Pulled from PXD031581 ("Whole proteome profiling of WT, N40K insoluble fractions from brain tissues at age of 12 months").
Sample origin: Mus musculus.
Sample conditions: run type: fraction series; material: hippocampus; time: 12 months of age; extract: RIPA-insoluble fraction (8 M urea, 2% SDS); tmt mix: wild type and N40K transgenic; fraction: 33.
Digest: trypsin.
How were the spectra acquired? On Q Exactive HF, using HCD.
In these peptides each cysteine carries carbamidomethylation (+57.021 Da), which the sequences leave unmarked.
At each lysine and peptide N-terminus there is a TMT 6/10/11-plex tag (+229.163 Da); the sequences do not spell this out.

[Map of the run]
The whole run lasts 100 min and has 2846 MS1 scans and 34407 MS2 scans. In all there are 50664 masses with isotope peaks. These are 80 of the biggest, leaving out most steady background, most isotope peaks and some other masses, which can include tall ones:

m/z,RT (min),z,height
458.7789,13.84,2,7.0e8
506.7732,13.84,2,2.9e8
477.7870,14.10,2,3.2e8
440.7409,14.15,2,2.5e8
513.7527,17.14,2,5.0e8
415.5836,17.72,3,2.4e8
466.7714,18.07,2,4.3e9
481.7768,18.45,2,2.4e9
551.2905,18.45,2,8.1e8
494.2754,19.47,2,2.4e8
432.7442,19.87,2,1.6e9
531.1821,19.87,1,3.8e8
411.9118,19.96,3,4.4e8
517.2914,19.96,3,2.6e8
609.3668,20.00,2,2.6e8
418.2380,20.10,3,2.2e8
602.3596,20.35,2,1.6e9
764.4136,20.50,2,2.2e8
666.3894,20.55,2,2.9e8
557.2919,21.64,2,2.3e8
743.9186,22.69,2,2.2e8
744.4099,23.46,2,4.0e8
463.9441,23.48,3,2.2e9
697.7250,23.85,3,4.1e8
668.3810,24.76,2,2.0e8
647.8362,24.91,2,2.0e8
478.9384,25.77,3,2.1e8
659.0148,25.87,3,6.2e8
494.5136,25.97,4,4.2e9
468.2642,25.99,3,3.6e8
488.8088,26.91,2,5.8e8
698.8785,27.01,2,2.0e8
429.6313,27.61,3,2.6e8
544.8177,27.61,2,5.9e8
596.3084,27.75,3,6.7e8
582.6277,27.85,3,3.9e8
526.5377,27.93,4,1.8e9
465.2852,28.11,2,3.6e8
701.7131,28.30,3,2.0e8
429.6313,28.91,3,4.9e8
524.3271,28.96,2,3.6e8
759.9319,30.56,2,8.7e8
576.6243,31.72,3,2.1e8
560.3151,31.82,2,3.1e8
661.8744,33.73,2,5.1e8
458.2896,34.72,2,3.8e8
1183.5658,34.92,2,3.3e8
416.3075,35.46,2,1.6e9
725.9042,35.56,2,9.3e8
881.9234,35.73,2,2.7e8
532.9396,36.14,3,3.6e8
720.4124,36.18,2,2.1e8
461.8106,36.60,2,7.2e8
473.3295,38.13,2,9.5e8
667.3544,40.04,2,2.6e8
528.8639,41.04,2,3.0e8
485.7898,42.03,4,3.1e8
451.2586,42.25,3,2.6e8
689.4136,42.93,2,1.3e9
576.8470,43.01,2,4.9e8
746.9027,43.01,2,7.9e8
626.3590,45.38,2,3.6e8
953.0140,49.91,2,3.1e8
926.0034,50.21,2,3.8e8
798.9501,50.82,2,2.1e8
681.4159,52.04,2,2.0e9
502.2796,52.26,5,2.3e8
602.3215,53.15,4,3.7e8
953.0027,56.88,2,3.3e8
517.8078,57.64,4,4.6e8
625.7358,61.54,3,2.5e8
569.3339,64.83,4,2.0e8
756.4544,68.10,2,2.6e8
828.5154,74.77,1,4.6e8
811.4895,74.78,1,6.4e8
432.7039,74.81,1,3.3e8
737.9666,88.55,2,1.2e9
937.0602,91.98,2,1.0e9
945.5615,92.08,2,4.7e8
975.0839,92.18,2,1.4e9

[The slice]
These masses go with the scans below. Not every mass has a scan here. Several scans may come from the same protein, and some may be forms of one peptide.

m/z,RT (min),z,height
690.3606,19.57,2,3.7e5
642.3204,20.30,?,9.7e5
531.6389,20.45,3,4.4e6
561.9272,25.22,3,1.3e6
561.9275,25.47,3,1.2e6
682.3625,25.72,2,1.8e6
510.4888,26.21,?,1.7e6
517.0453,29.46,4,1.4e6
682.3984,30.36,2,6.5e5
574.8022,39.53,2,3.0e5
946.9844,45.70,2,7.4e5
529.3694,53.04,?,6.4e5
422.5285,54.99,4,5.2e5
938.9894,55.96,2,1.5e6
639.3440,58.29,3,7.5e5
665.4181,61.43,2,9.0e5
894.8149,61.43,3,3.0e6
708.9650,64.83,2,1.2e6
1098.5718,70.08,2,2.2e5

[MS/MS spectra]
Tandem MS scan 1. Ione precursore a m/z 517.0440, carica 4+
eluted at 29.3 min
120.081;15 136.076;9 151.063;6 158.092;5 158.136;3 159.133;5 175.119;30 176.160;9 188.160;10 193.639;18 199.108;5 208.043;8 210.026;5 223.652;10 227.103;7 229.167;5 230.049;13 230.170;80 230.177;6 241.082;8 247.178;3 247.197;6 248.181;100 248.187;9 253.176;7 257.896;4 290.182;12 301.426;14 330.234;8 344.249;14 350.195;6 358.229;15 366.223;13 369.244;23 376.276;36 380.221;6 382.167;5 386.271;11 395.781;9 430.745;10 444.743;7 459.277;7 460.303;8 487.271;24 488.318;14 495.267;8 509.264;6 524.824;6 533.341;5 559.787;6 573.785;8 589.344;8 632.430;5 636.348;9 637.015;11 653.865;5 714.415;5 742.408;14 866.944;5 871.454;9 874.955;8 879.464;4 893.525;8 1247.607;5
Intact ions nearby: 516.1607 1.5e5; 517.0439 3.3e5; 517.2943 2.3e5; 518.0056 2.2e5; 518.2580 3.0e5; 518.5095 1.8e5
Assignments:
376.276 y1
395.781 y3(2+)
460.303 y4(2+)
524.824 y5(2+)
589.344 y6(2+)
653.865 y7(2+)
386.271 b1
193.639 b1(2+)
533.341 b2
380.221 b4(2+)
444.743 b5(2+)
509.264 b6(2+)
573.785 b7(2+)
742.408 b4-NH3
871.454 b5-NH3
120.081 imm. F
230.170 whole tag
Proposed peptides:
- RFPEEEEEGKK: very strong
Protein: Sorting nexin-10 (Snx10, Q9CWT3)

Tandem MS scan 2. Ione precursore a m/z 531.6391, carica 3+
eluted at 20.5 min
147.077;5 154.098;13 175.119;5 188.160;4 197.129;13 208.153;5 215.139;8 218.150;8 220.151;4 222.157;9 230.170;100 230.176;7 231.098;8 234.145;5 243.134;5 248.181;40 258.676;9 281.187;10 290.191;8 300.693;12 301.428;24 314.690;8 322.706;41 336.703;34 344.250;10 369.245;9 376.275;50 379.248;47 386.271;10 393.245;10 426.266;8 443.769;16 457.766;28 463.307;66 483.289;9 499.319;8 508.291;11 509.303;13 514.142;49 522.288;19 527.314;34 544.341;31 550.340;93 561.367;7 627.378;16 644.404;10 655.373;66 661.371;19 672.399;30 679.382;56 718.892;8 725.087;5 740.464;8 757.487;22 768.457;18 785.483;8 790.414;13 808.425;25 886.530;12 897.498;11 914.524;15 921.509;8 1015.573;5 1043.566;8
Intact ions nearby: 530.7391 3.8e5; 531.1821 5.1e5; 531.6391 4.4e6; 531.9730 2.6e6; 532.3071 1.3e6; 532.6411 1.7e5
Assignments:
376.275 y1
463.307 y2
550.340 y3
679.382 y4
808.425 y5
921.509 y6
386.271 b1
544.341 b3
672.399 b4
336.703 b4(2+)
785.483 b5
393.245 b5(2+)
914.524 b6
457.766 b6(2+)
1043.566 b7
522.288 b7(2+)
661.371 y4-H2O
790.414 y5-H2O
426.266 b2-NH3
527.314 b3-NH3
655.373 b4-NH3
768.457 b5-NH3
897.498 b6-NH3
644.404 a4
757.487 a5
886.530 a6
1015.573 a7
215.139 internal-LE-CO
243.134 internal-LE
230.170 whole tag
Proposed peptides:
- RGTQLEESSK: very strong
Protein: Ras association (RalGDS/AF-6) and pleckstrin homology domains 1 (Raph1, F2Z3U3)

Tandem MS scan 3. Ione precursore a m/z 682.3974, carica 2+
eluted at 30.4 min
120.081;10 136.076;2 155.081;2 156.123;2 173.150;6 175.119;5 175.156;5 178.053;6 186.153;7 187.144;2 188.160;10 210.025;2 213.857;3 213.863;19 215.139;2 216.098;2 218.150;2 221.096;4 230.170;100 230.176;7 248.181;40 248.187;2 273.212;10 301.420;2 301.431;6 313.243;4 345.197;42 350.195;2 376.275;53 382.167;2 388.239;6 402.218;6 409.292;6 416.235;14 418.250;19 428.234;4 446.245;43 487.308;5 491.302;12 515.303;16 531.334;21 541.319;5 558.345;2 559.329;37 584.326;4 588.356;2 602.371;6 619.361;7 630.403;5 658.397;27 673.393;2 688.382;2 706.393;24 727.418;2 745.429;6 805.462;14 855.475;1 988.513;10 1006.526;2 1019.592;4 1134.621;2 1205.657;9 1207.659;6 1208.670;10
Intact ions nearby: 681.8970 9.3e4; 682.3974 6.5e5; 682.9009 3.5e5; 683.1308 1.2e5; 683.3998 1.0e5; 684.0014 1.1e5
Assignments:
376.275 y1
491.302 y2
619.361 y3
706.393 y4
805.462 y5
1019.592 y7
345.197 b1
446.245 b2
559.329 b3
658.397 b4
745.429 b5
988.513 b7
688.382 y4-H2O
428.234 b2-H2O
541.319 b3-H2O
727.418 b5-H2O
855.475 b6-H2O
418.250 a2
531.334 a3
630.403 a4
673.393 p-H2O(2+)
187.144 internal-TI-CO
215.139 internal-TI
216.098 internal-SQ
230.170 whole tag
Proposed peptides:
- DTIVSQDK: very strong
Protein: Centrosome-associated protein ALMS1 (Alms1, Q8K4E0)

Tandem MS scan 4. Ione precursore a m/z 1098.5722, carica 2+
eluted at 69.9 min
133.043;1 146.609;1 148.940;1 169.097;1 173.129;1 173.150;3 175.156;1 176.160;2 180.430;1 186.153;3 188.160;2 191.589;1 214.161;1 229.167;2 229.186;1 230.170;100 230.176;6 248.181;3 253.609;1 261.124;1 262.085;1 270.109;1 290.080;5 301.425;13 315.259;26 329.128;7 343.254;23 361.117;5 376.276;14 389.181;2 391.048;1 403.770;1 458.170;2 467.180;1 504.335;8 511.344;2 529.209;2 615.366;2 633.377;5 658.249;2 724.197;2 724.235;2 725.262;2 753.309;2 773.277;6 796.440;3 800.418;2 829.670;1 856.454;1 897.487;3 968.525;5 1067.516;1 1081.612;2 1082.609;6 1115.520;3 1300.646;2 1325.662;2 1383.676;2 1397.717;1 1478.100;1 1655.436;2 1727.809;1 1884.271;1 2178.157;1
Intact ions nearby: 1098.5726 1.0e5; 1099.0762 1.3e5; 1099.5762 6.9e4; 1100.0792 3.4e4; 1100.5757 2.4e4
Assignments:
376.276 y1
504.335 y2
633.377 y3
796.440 y4
897.487 y5
968.525 y6
1081.612 y7
343.254 b1
511.344 b3
800.418 b5
1115.520 b8
615.366 y3-H2O
315.259 a1
329.128 internal-PAC
361.117 internal-ACE
458.170 internal-PACE
529.209 internal-PACEA
658.249 internal-PACEAE
133.043 imm. C(cam)
230.170 whole tag
Proposed peptides:
- LPACEAEDLATYEQK: very strong
Protein: Small ribosomal subunit protein mS27 (Mrps27, Q8BK72)

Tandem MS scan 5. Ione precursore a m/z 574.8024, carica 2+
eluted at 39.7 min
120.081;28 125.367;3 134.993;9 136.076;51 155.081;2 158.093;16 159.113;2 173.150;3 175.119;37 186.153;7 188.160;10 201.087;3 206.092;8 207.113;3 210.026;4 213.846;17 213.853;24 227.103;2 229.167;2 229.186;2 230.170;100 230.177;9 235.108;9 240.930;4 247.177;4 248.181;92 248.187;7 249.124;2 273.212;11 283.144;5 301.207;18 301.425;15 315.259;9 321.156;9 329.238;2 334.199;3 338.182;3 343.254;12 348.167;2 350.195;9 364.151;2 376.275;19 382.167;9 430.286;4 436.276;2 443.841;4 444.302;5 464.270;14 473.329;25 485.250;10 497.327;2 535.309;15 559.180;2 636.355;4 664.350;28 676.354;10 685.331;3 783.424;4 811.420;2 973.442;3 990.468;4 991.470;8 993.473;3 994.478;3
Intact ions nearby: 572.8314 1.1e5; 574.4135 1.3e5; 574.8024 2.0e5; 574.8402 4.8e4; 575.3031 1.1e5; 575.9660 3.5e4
Assignments:
175.119 y1
338.182 y2
485.250 y3
685.331 y5
301.207 b1
464.270 b2
535.309 b3
664.350 b4
811.420 b5
158.093 y1-NH3
321.156 y2-NH3
273.212 a1
436.276 a2
636.355 a4
783.424 a5
364.151 internal-YAE
120.081 imm. F
136.076 imm. Y
230.170 whole tag
Proposed peptides:
- AYAEFYR: very strong
Protein: Cytochrome c oxidase subunit 6C (Cox6c, Q9CPQ1)

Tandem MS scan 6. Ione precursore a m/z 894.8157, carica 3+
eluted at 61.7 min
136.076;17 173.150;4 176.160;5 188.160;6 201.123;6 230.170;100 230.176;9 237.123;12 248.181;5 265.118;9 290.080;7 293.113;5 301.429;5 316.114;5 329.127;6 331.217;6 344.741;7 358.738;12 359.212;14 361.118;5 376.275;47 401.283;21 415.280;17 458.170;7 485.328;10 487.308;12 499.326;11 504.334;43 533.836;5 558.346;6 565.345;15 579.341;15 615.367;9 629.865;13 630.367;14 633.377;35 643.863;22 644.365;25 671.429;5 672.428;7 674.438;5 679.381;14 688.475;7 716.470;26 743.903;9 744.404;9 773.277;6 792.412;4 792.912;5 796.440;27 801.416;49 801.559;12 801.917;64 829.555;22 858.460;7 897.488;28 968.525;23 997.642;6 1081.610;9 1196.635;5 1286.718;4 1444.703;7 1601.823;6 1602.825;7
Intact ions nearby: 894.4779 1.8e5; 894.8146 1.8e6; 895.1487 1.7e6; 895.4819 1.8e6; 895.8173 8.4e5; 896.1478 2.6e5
Against scan 4, this peptide measures about 486.30 Da heavier. Recurring here: that scan's y1, y2, y3, y4, y5, y6 and y7. Moved by the same mass: that scan's b1 to 829.555 (b3 here), b3 to 997.642 (b5 here), b5 to 1286.718 (b7 here), b8 to 1601.823 (b10 here).
Assignments:
376.275 y1
504.334 y2
633.377 y3
796.440 y4
897.488 y5
968.525 y6
1081.610 y7
1196.635 y8
359.212 b1
716.470 b2
358.738 b2(2+)
829.555 b3
415.280 b3(2+)
997.642 b5
499.326 b5(2+)
579.341 b6(2+)
1286.718 b7
643.863 b7(2+)
679.381 b8(2+)
743.903 b9(2+)
1601.823 b10
801.416 b10(2+)
487.308 y2-NH3
615.367 y3-H2O
792.412 b10-H2O(2+)
331.217 a1
688.475 a2
801.559 a3
237.123 internal-TY-CO
265.118 internal-TY
290.080 internal-CE
293.113 internal-YE
316.114 internal-AED
329.127 internal-PAC
361.118 internal-ACE
458.170 internal-PACE
136.076 imm. Y
230.170 whole tag
644.365 b7(2+) iso1
744.404 b9(2+) iso1
792.912 b10-H2O(2+) iso1
801.917 b10(2+) iso1
1602.825 b10 iso1
Proposed peptides:
- EKLPACEAEDLATYEQK: very strong
Protein: Small ribosomal subunit protein mS27 (Mrps27, Q8BK72)

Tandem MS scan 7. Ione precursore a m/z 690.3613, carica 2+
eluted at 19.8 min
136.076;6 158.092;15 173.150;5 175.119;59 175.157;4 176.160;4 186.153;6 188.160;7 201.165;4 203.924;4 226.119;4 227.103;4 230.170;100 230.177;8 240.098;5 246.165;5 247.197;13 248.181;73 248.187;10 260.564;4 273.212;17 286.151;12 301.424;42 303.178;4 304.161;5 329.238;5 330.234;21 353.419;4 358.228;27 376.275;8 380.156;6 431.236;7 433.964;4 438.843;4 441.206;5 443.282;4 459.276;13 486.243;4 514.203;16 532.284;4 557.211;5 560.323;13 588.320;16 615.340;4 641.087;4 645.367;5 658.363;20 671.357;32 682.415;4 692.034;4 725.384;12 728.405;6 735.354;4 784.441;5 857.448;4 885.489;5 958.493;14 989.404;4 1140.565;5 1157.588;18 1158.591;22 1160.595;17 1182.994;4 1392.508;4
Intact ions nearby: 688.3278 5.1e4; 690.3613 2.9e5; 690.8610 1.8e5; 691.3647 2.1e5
Assignments:
175.119 y1
303.178 y2
431.236 y3
532.284 y4
645.367 y5
358.228 b1
459.276 b2
588.320 b3
735.354 b4
158.092 y1-NH3
286.151 y2-NH3
728.405 y6-CH4SO
857.448 y7-CH4SO
958.493 y8-CH4SO
671.357 b4-CH4SO
784.441 b5-CH4SO
885.489 b6-CH4SO
330.234 a1
560.323 a3
658.363 p-CH4SO(2+)
230.170 whole tag
Proposed peptides:
- QTEM(ox)LTQQR: very strong
Protein: Disks large homolog 5 (Dlg5, E9Q9R9)

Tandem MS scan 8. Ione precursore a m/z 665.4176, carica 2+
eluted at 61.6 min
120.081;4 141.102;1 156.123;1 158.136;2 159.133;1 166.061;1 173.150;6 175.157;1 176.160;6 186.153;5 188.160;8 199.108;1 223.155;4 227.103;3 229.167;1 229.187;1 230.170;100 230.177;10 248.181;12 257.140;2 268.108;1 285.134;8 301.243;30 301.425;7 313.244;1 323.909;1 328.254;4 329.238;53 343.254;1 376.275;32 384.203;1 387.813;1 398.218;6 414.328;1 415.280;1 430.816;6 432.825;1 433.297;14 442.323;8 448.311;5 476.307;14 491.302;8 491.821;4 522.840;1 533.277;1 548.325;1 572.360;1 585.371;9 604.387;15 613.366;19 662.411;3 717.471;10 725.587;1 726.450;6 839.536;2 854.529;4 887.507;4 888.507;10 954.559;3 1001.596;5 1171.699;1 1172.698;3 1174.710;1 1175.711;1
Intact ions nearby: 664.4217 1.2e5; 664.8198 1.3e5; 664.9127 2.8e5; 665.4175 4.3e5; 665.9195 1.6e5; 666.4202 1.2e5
Assignments:
376.275 y1
491.302 y2
604.387 y3
717.471 y4
854.529 y5
1001.596 y6
329.238 b1
476.307 b2
613.366 b3
726.450 b4
839.536 b5
954.559 b6
301.243 a1
448.311 a2
585.371 a3
257.140 internal-FH-CO
285.134 internal-FH
398.218 internal-FHI
120.081 imm. F
230.170 whole tag
Proposed peptides:
- VFHILDK: very strong
Protein: Parvalbumin alpha (Pvalb, P32848)

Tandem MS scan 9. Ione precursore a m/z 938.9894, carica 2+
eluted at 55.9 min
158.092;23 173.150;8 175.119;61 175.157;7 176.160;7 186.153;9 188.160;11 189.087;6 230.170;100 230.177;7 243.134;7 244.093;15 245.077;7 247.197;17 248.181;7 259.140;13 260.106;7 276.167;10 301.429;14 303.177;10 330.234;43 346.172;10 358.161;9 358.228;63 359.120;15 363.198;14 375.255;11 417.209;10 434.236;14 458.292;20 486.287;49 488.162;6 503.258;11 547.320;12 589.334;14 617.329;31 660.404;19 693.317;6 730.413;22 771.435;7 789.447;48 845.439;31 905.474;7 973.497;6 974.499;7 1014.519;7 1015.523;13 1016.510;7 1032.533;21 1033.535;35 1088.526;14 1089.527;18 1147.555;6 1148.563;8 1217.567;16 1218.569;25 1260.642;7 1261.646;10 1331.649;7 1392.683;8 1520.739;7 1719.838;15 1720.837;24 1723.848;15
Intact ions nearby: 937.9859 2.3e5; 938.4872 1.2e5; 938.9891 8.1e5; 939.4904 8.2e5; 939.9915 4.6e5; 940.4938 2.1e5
Assignments:
175.119 y1
276.167 y2
363.198 y3
434.236 y4
547.320 y5
660.404 y6
789.447 y7
1032.533 y9
1147.555 y10
1260.642 y11
358.228 b1
486.287 b2
617.329 b3
730.413 b4
845.439 b5
973.497 b6
1088.526 b7
1217.567 b8
158.092 y1-NH3
259.140 y2-NH3
346.172 y3-NH3
417.209 y4-NH3
771.435 y7-H2O
1014.519 y9-H2O
330.234 a1
458.292 a2
589.334 a3
189.087 internal-ST
243.134 internal-EL
244.093 internal-DQ
245.077 internal-DE
260.106 internal-QM
358.161 internal-DEL
359.120 internal-DQD
488.162 internal-DQDE
230.170 whole tag
974.499 b6 iso1
1089.527 b7 iso1
1148.563 y10 iso1
1261.646 y11 iso1
Proposed peptides:
- QQMLDQDELLASTR: very strong
Protein: Kinesin heavy chain isoform 5C (Kif5c, P28738)

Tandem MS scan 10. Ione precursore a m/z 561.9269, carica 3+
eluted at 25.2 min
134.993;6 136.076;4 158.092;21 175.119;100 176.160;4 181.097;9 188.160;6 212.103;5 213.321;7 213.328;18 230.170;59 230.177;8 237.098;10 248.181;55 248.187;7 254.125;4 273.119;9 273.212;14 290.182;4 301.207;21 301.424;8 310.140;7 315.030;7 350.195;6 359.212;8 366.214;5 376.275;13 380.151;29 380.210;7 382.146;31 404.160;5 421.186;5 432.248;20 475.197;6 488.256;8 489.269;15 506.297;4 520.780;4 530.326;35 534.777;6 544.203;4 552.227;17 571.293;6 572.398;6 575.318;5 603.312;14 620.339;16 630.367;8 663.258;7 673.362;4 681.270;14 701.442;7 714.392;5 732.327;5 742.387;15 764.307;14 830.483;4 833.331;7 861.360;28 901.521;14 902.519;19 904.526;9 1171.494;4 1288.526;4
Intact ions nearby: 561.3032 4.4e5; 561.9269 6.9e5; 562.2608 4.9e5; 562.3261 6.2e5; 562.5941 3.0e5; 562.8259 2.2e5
Assignments:
175.119 y1
421.186 y3
552.227 y4
681.270 y5
301.207 b1
432.248 b2
489.269 b3
603.312 b4
380.210 b5(2+)
158.092 y1-NH3
273.119 y2-NH3
404.160 y3-NH3
663.258 y5-H2O
764.307 y6-CH4SO
861.360 y7-CH4SO
742.387 b5-NH3
273.212 a1
575.318 a4
230.170 whole tag
Proposed peptides:
- AMGNRPM(ox)EMMDR: very strong
Protein: cGMP-dependent 3',5'-cyclic phosphodiesterase (Pde2a, Q922S4)

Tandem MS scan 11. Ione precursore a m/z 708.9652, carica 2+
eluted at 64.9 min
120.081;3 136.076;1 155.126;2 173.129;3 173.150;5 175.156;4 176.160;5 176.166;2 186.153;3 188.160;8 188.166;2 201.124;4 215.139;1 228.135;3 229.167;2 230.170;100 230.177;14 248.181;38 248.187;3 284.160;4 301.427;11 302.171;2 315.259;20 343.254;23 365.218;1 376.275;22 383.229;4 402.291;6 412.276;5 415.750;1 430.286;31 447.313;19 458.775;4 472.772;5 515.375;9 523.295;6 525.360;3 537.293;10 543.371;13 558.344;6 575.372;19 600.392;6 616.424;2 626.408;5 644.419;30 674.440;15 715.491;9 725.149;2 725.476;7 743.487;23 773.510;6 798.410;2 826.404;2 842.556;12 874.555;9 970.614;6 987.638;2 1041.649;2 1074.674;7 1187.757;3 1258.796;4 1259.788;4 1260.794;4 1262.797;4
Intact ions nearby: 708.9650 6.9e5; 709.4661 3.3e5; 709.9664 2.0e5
Assignments:
376.275 y1
447.313 y2
575.372 y3
674.440 y4
773.510 y5
874.555 y6
987.638 y7
1074.674 y8
343.254 b1
430.286 b2
543.371 b3
644.419 b4
743.487 b5
842.556 b6
970.614 b7
1041.649 b8
558.344 y3-NH3
412.276 b2-H2O
525.360 b3-H2O
626.408 b4-H2O
725.476 b5-H2O
315.259 a1
402.291 a2
515.375 a3
616.424 a4
715.491 a5
173.129 internal-SI-CO
201.124 internal-SI
215.139 internal-IT
228.135 internal-VQ
284.160 internal-SIT-H2O
302.171 internal-SIT
230.170 whole tag
Proposed peptides:
- LSITVVQAK: very strong
Protein: Toll-interacting protein (Tollip, Q9QZ06)

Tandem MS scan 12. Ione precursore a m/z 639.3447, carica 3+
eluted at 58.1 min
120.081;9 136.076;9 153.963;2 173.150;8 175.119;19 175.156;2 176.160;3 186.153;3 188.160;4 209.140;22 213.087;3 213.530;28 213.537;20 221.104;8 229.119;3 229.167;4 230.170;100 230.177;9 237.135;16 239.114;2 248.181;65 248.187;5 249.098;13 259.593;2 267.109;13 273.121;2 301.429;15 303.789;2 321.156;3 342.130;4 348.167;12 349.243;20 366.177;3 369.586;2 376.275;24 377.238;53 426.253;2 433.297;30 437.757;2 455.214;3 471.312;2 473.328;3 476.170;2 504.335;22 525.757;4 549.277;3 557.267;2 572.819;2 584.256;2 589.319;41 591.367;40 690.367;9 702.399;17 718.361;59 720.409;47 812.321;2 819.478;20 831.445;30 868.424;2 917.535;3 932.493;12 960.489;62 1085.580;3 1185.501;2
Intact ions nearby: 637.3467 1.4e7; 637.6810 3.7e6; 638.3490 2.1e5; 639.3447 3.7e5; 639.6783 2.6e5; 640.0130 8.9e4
Assignments:
376.275 y1
433.297 y2
504.335 y3
591.367 y4
720.409 y5
819.478 y6
1085.580 y8
377.238 b1
589.319 b3
718.361 b4
831.445 b5
960.489 b6
549.277 b7(2+)
702.399 y5-H2O
349.243 a1
690.367 a4
932.493 a6
209.140 internal-HV-CO
213.087 internal-PD
229.119 internal-VE
237.135 internal-HV
239.114 internal-EH-CO
249.098 internal-EH-H2O
267.109 internal-EH
342.130 internal-PDE
348.167 internal-EHV-H2O
366.177 internal-EHV
455.214 internal-PDEL
584.256 internal-PDELE
120.081 imm. F
230.170 whole tag
Proposed peptides:
- FPDELEHVESAGK: very strong
Protein: Protein diaphanous homolog 2 (Diaph2, O70566)

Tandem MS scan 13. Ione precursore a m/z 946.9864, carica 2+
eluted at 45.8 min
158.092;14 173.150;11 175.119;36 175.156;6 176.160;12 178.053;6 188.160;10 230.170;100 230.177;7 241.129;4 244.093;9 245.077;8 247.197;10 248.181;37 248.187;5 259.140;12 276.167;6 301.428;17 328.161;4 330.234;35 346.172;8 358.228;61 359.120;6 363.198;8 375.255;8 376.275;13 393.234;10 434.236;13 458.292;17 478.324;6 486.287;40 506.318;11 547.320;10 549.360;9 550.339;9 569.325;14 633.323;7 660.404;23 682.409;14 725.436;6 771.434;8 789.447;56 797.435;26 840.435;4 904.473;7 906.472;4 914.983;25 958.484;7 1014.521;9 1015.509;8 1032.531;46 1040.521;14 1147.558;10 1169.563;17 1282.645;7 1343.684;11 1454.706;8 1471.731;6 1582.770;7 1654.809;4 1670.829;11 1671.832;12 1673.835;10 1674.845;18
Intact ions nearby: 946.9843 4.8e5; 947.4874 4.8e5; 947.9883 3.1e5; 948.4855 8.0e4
Relative to scan 9, the neutral mass is about 15.99 Da heavier. Recurring here: that scan's y2, y3, y4, y5, y6, y7, y9 and y10. Shifted by that mass: that scan's b3 to 633.323.
Assignments:
175.119 y1
276.167 y2
363.198 y3
434.236 y4
547.320 y5
660.404 y6
789.447 y7
904.473 y8
1032.531 y9
1147.558 y10
358.228 b1
486.287 b2
633.323 b3
158.092 y1-NH3
259.140 y2-NH3
346.172 y3-NH3
771.434 y7-H2O
1014.521 y9-H2O
1015.509 y9-NH3
1343.684 y12-CH4SO
1471.731 y13-CH4SO
569.325 b3-CH4SO
682.409 b4-CH4SO
797.435 b5-CH4SO
1040.521 b7-CH4SO
1169.563 b8-CH4SO
1282.645 b9-CH4SO
330.234 a1
458.292 a2
914.983 p-CH4SO(2+)
244.093 internal-DQ
245.077 internal-DE
359.120 internal-DQD
230.170 whole tag
Proposed peptides:
- QQM(ox)LDQDELLASTR: very strong
Protein: Kinesin heavy chain isoform 5C (Kif5c, P28738)

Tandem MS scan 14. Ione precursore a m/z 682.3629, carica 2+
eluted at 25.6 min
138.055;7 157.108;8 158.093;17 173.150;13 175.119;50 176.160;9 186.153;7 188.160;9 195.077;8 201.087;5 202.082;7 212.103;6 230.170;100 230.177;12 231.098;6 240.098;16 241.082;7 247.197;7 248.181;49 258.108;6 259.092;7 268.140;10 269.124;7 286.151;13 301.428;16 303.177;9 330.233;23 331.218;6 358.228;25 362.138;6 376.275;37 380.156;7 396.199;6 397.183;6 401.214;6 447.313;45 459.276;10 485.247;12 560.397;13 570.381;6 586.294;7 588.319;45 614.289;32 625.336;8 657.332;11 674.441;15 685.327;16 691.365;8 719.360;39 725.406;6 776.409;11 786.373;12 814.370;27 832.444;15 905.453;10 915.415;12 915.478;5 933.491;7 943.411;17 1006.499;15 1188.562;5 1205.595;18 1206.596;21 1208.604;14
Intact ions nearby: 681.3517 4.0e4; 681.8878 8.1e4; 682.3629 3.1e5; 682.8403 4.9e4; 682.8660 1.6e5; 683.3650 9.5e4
Against scan 7, this peptide measures about 16.00 Da lighter. Shared peaks include scan 7's b1, b2, b3, y1 and y2. Shifted by that mass: that scan's b4 to 719.360.
Assignments:
175.119 y1
303.177 y2
776.409 y6
905.453 y7
1006.499 y8
358.228 b1
459.276 b2
588.319 b3
719.360 b4
832.444 b5
933.491 b6
157.108 y1-H2O
158.093 y1-NH3
286.151 y2-NH3
915.478 b6-H2O
330.233 a1
691.365 a4
362.138 internal-TEM
230.170 whole tag
Proposed peptides:
- QTEMLTQQR: very strong
Protein: Disks large homolog 5 (Dlg5, E9Q9R9)

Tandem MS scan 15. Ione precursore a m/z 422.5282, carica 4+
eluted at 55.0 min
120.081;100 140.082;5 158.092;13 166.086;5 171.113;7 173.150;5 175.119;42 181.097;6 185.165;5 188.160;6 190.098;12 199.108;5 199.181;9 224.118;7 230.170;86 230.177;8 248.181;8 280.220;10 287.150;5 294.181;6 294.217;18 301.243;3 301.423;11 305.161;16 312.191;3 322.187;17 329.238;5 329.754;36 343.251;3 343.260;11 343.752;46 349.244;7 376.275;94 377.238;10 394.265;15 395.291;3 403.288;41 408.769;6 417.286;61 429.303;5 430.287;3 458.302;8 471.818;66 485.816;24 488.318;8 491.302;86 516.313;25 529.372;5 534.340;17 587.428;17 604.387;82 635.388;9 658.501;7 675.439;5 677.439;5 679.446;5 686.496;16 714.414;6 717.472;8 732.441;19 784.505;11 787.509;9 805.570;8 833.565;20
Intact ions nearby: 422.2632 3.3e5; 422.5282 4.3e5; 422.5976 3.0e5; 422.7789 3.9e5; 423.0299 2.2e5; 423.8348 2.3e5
Relative to scan 8, the neutral mass is about 357.26 Da heavier. The peaks in common include scan 8's y1, y2, y3 and y4. Shifted by that mass: that scan's b1 to 686.496 (b2 here), b2 to 833.565 (b3 here).
Assignments:
376.275 y1
491.302 y2
604.387 y3
717.472 y4
587.428 b1
294.217 b1(2+)
686.496 b2
343.752 b2(2+)
833.565 b3
417.286 b3(2+)
485.816 b4(2+)
294.181 y3-NH3(2+)
408.769 b3-NH3(2+)
658.501 a2
805.570 a3
120.081 imm. F
230.170 whole tag
Proposed peptides:
- KVFHILDK: very strong
Protein: Parvalbumin alpha (Pvalb, P32848)

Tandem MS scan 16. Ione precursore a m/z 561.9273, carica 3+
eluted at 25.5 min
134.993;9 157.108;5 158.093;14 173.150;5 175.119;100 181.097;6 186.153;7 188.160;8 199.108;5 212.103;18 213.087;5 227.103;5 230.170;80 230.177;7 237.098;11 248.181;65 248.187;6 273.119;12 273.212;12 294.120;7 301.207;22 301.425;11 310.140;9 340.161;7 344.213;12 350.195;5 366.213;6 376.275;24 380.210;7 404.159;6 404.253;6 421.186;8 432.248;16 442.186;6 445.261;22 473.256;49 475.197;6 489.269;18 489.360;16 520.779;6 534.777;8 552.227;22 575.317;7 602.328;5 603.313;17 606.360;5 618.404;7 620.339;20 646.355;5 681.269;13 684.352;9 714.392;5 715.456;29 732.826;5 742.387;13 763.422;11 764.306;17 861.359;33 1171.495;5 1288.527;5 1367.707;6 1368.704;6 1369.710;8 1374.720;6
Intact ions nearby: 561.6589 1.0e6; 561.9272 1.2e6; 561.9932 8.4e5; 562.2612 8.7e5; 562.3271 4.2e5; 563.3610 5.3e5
Same precursor as scan 10 and at about the same time. Recurring here: that scan's b2, b3, b4, b5(2+), y1, y3, y4 and y5.
Assignments:
175.119 y1
421.186 y3
552.227 y4
681.269 y5
301.207 b1
432.248 b2
489.269 b3
603.313 b4
380.210 b5(2+)
157.108 y1-H2O
158.093 y1-NH3
273.119 y2-NH3
404.159 y3-NH3
764.306 y6-CH4SO
861.359 y7-CH4SO
742.387 b5-NH3
273.212 a1
404.253 a2
575.317 a4
230.170 whole tag
Proposed peptides:
- AMGNRPM(ox)EMMDR: very strong
Protein: cGMP-dependent 3',5'-cyclic phosphodiesterase (Pde2a, Q922S4)
Likely interfering peptide: GGEPNQRPELK, 3+, precursor 561.66. Ions: b2 344.213, y1 376.275, b3 473.256, y2 489.360, y3 618.404, b5 684.352, y4 715.456

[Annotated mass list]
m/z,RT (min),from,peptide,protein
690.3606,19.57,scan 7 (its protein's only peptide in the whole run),QTEM(ox)LTQQR,Dlg5 (rests on one peptide)
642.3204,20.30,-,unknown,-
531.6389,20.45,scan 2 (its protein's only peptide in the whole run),RGTQLEESSK,Raph1 (rests on one peptide)
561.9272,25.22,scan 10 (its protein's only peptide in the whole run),AMGNRPM(ox)EMMDR,Pde2a (rests on one peptide)
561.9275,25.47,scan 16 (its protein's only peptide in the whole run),AMGNRPM(ox)EMMDR,Pde2a (rests on one peptide)
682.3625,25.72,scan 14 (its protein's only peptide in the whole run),QTEMLTQQR,Dlg5 (rests on one peptide)
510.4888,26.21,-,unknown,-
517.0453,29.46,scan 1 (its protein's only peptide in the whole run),RFPEEEEEGKK,Snx10 (rests on one peptide)
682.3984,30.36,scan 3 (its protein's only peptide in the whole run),DTIVSQDK,Alms1 (rests on one peptide)
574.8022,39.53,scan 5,AYAEFYR,Cox6c
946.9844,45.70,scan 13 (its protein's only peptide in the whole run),QQM(ox)LDQDELLASTR,Kif5c (rests on one peptide)
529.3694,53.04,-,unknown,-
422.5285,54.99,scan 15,KVFHILDK,Pvalb
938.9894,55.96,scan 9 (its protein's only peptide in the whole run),QQMLDQDELLASTR,Kif5c (rests on one peptide)
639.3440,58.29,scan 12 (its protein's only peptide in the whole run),FPDELEHVESAGK,Diaph2 (rests on one peptide)
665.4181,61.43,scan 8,VFHILDK,Pvalb
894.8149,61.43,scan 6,EKLPACEAEDLATYEQK,Mrps27
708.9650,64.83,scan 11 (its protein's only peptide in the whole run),LSITVVQAK,Tollip (rests on one peptide)
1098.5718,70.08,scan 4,LPACEAEDLATYEQK,Mrps27

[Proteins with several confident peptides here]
- Scans 4 and 6: 2 peptides of Small ribosomal subunit protein mS27 (Mrps27, Q8BK72). These scans cover residues 363-379 of its 415 residues.
- Scans 8 and 15: 2 peptides of Parvalbumin alpha (Pvalb, P32848). These scans cover residues 46-53 of its 110 residues.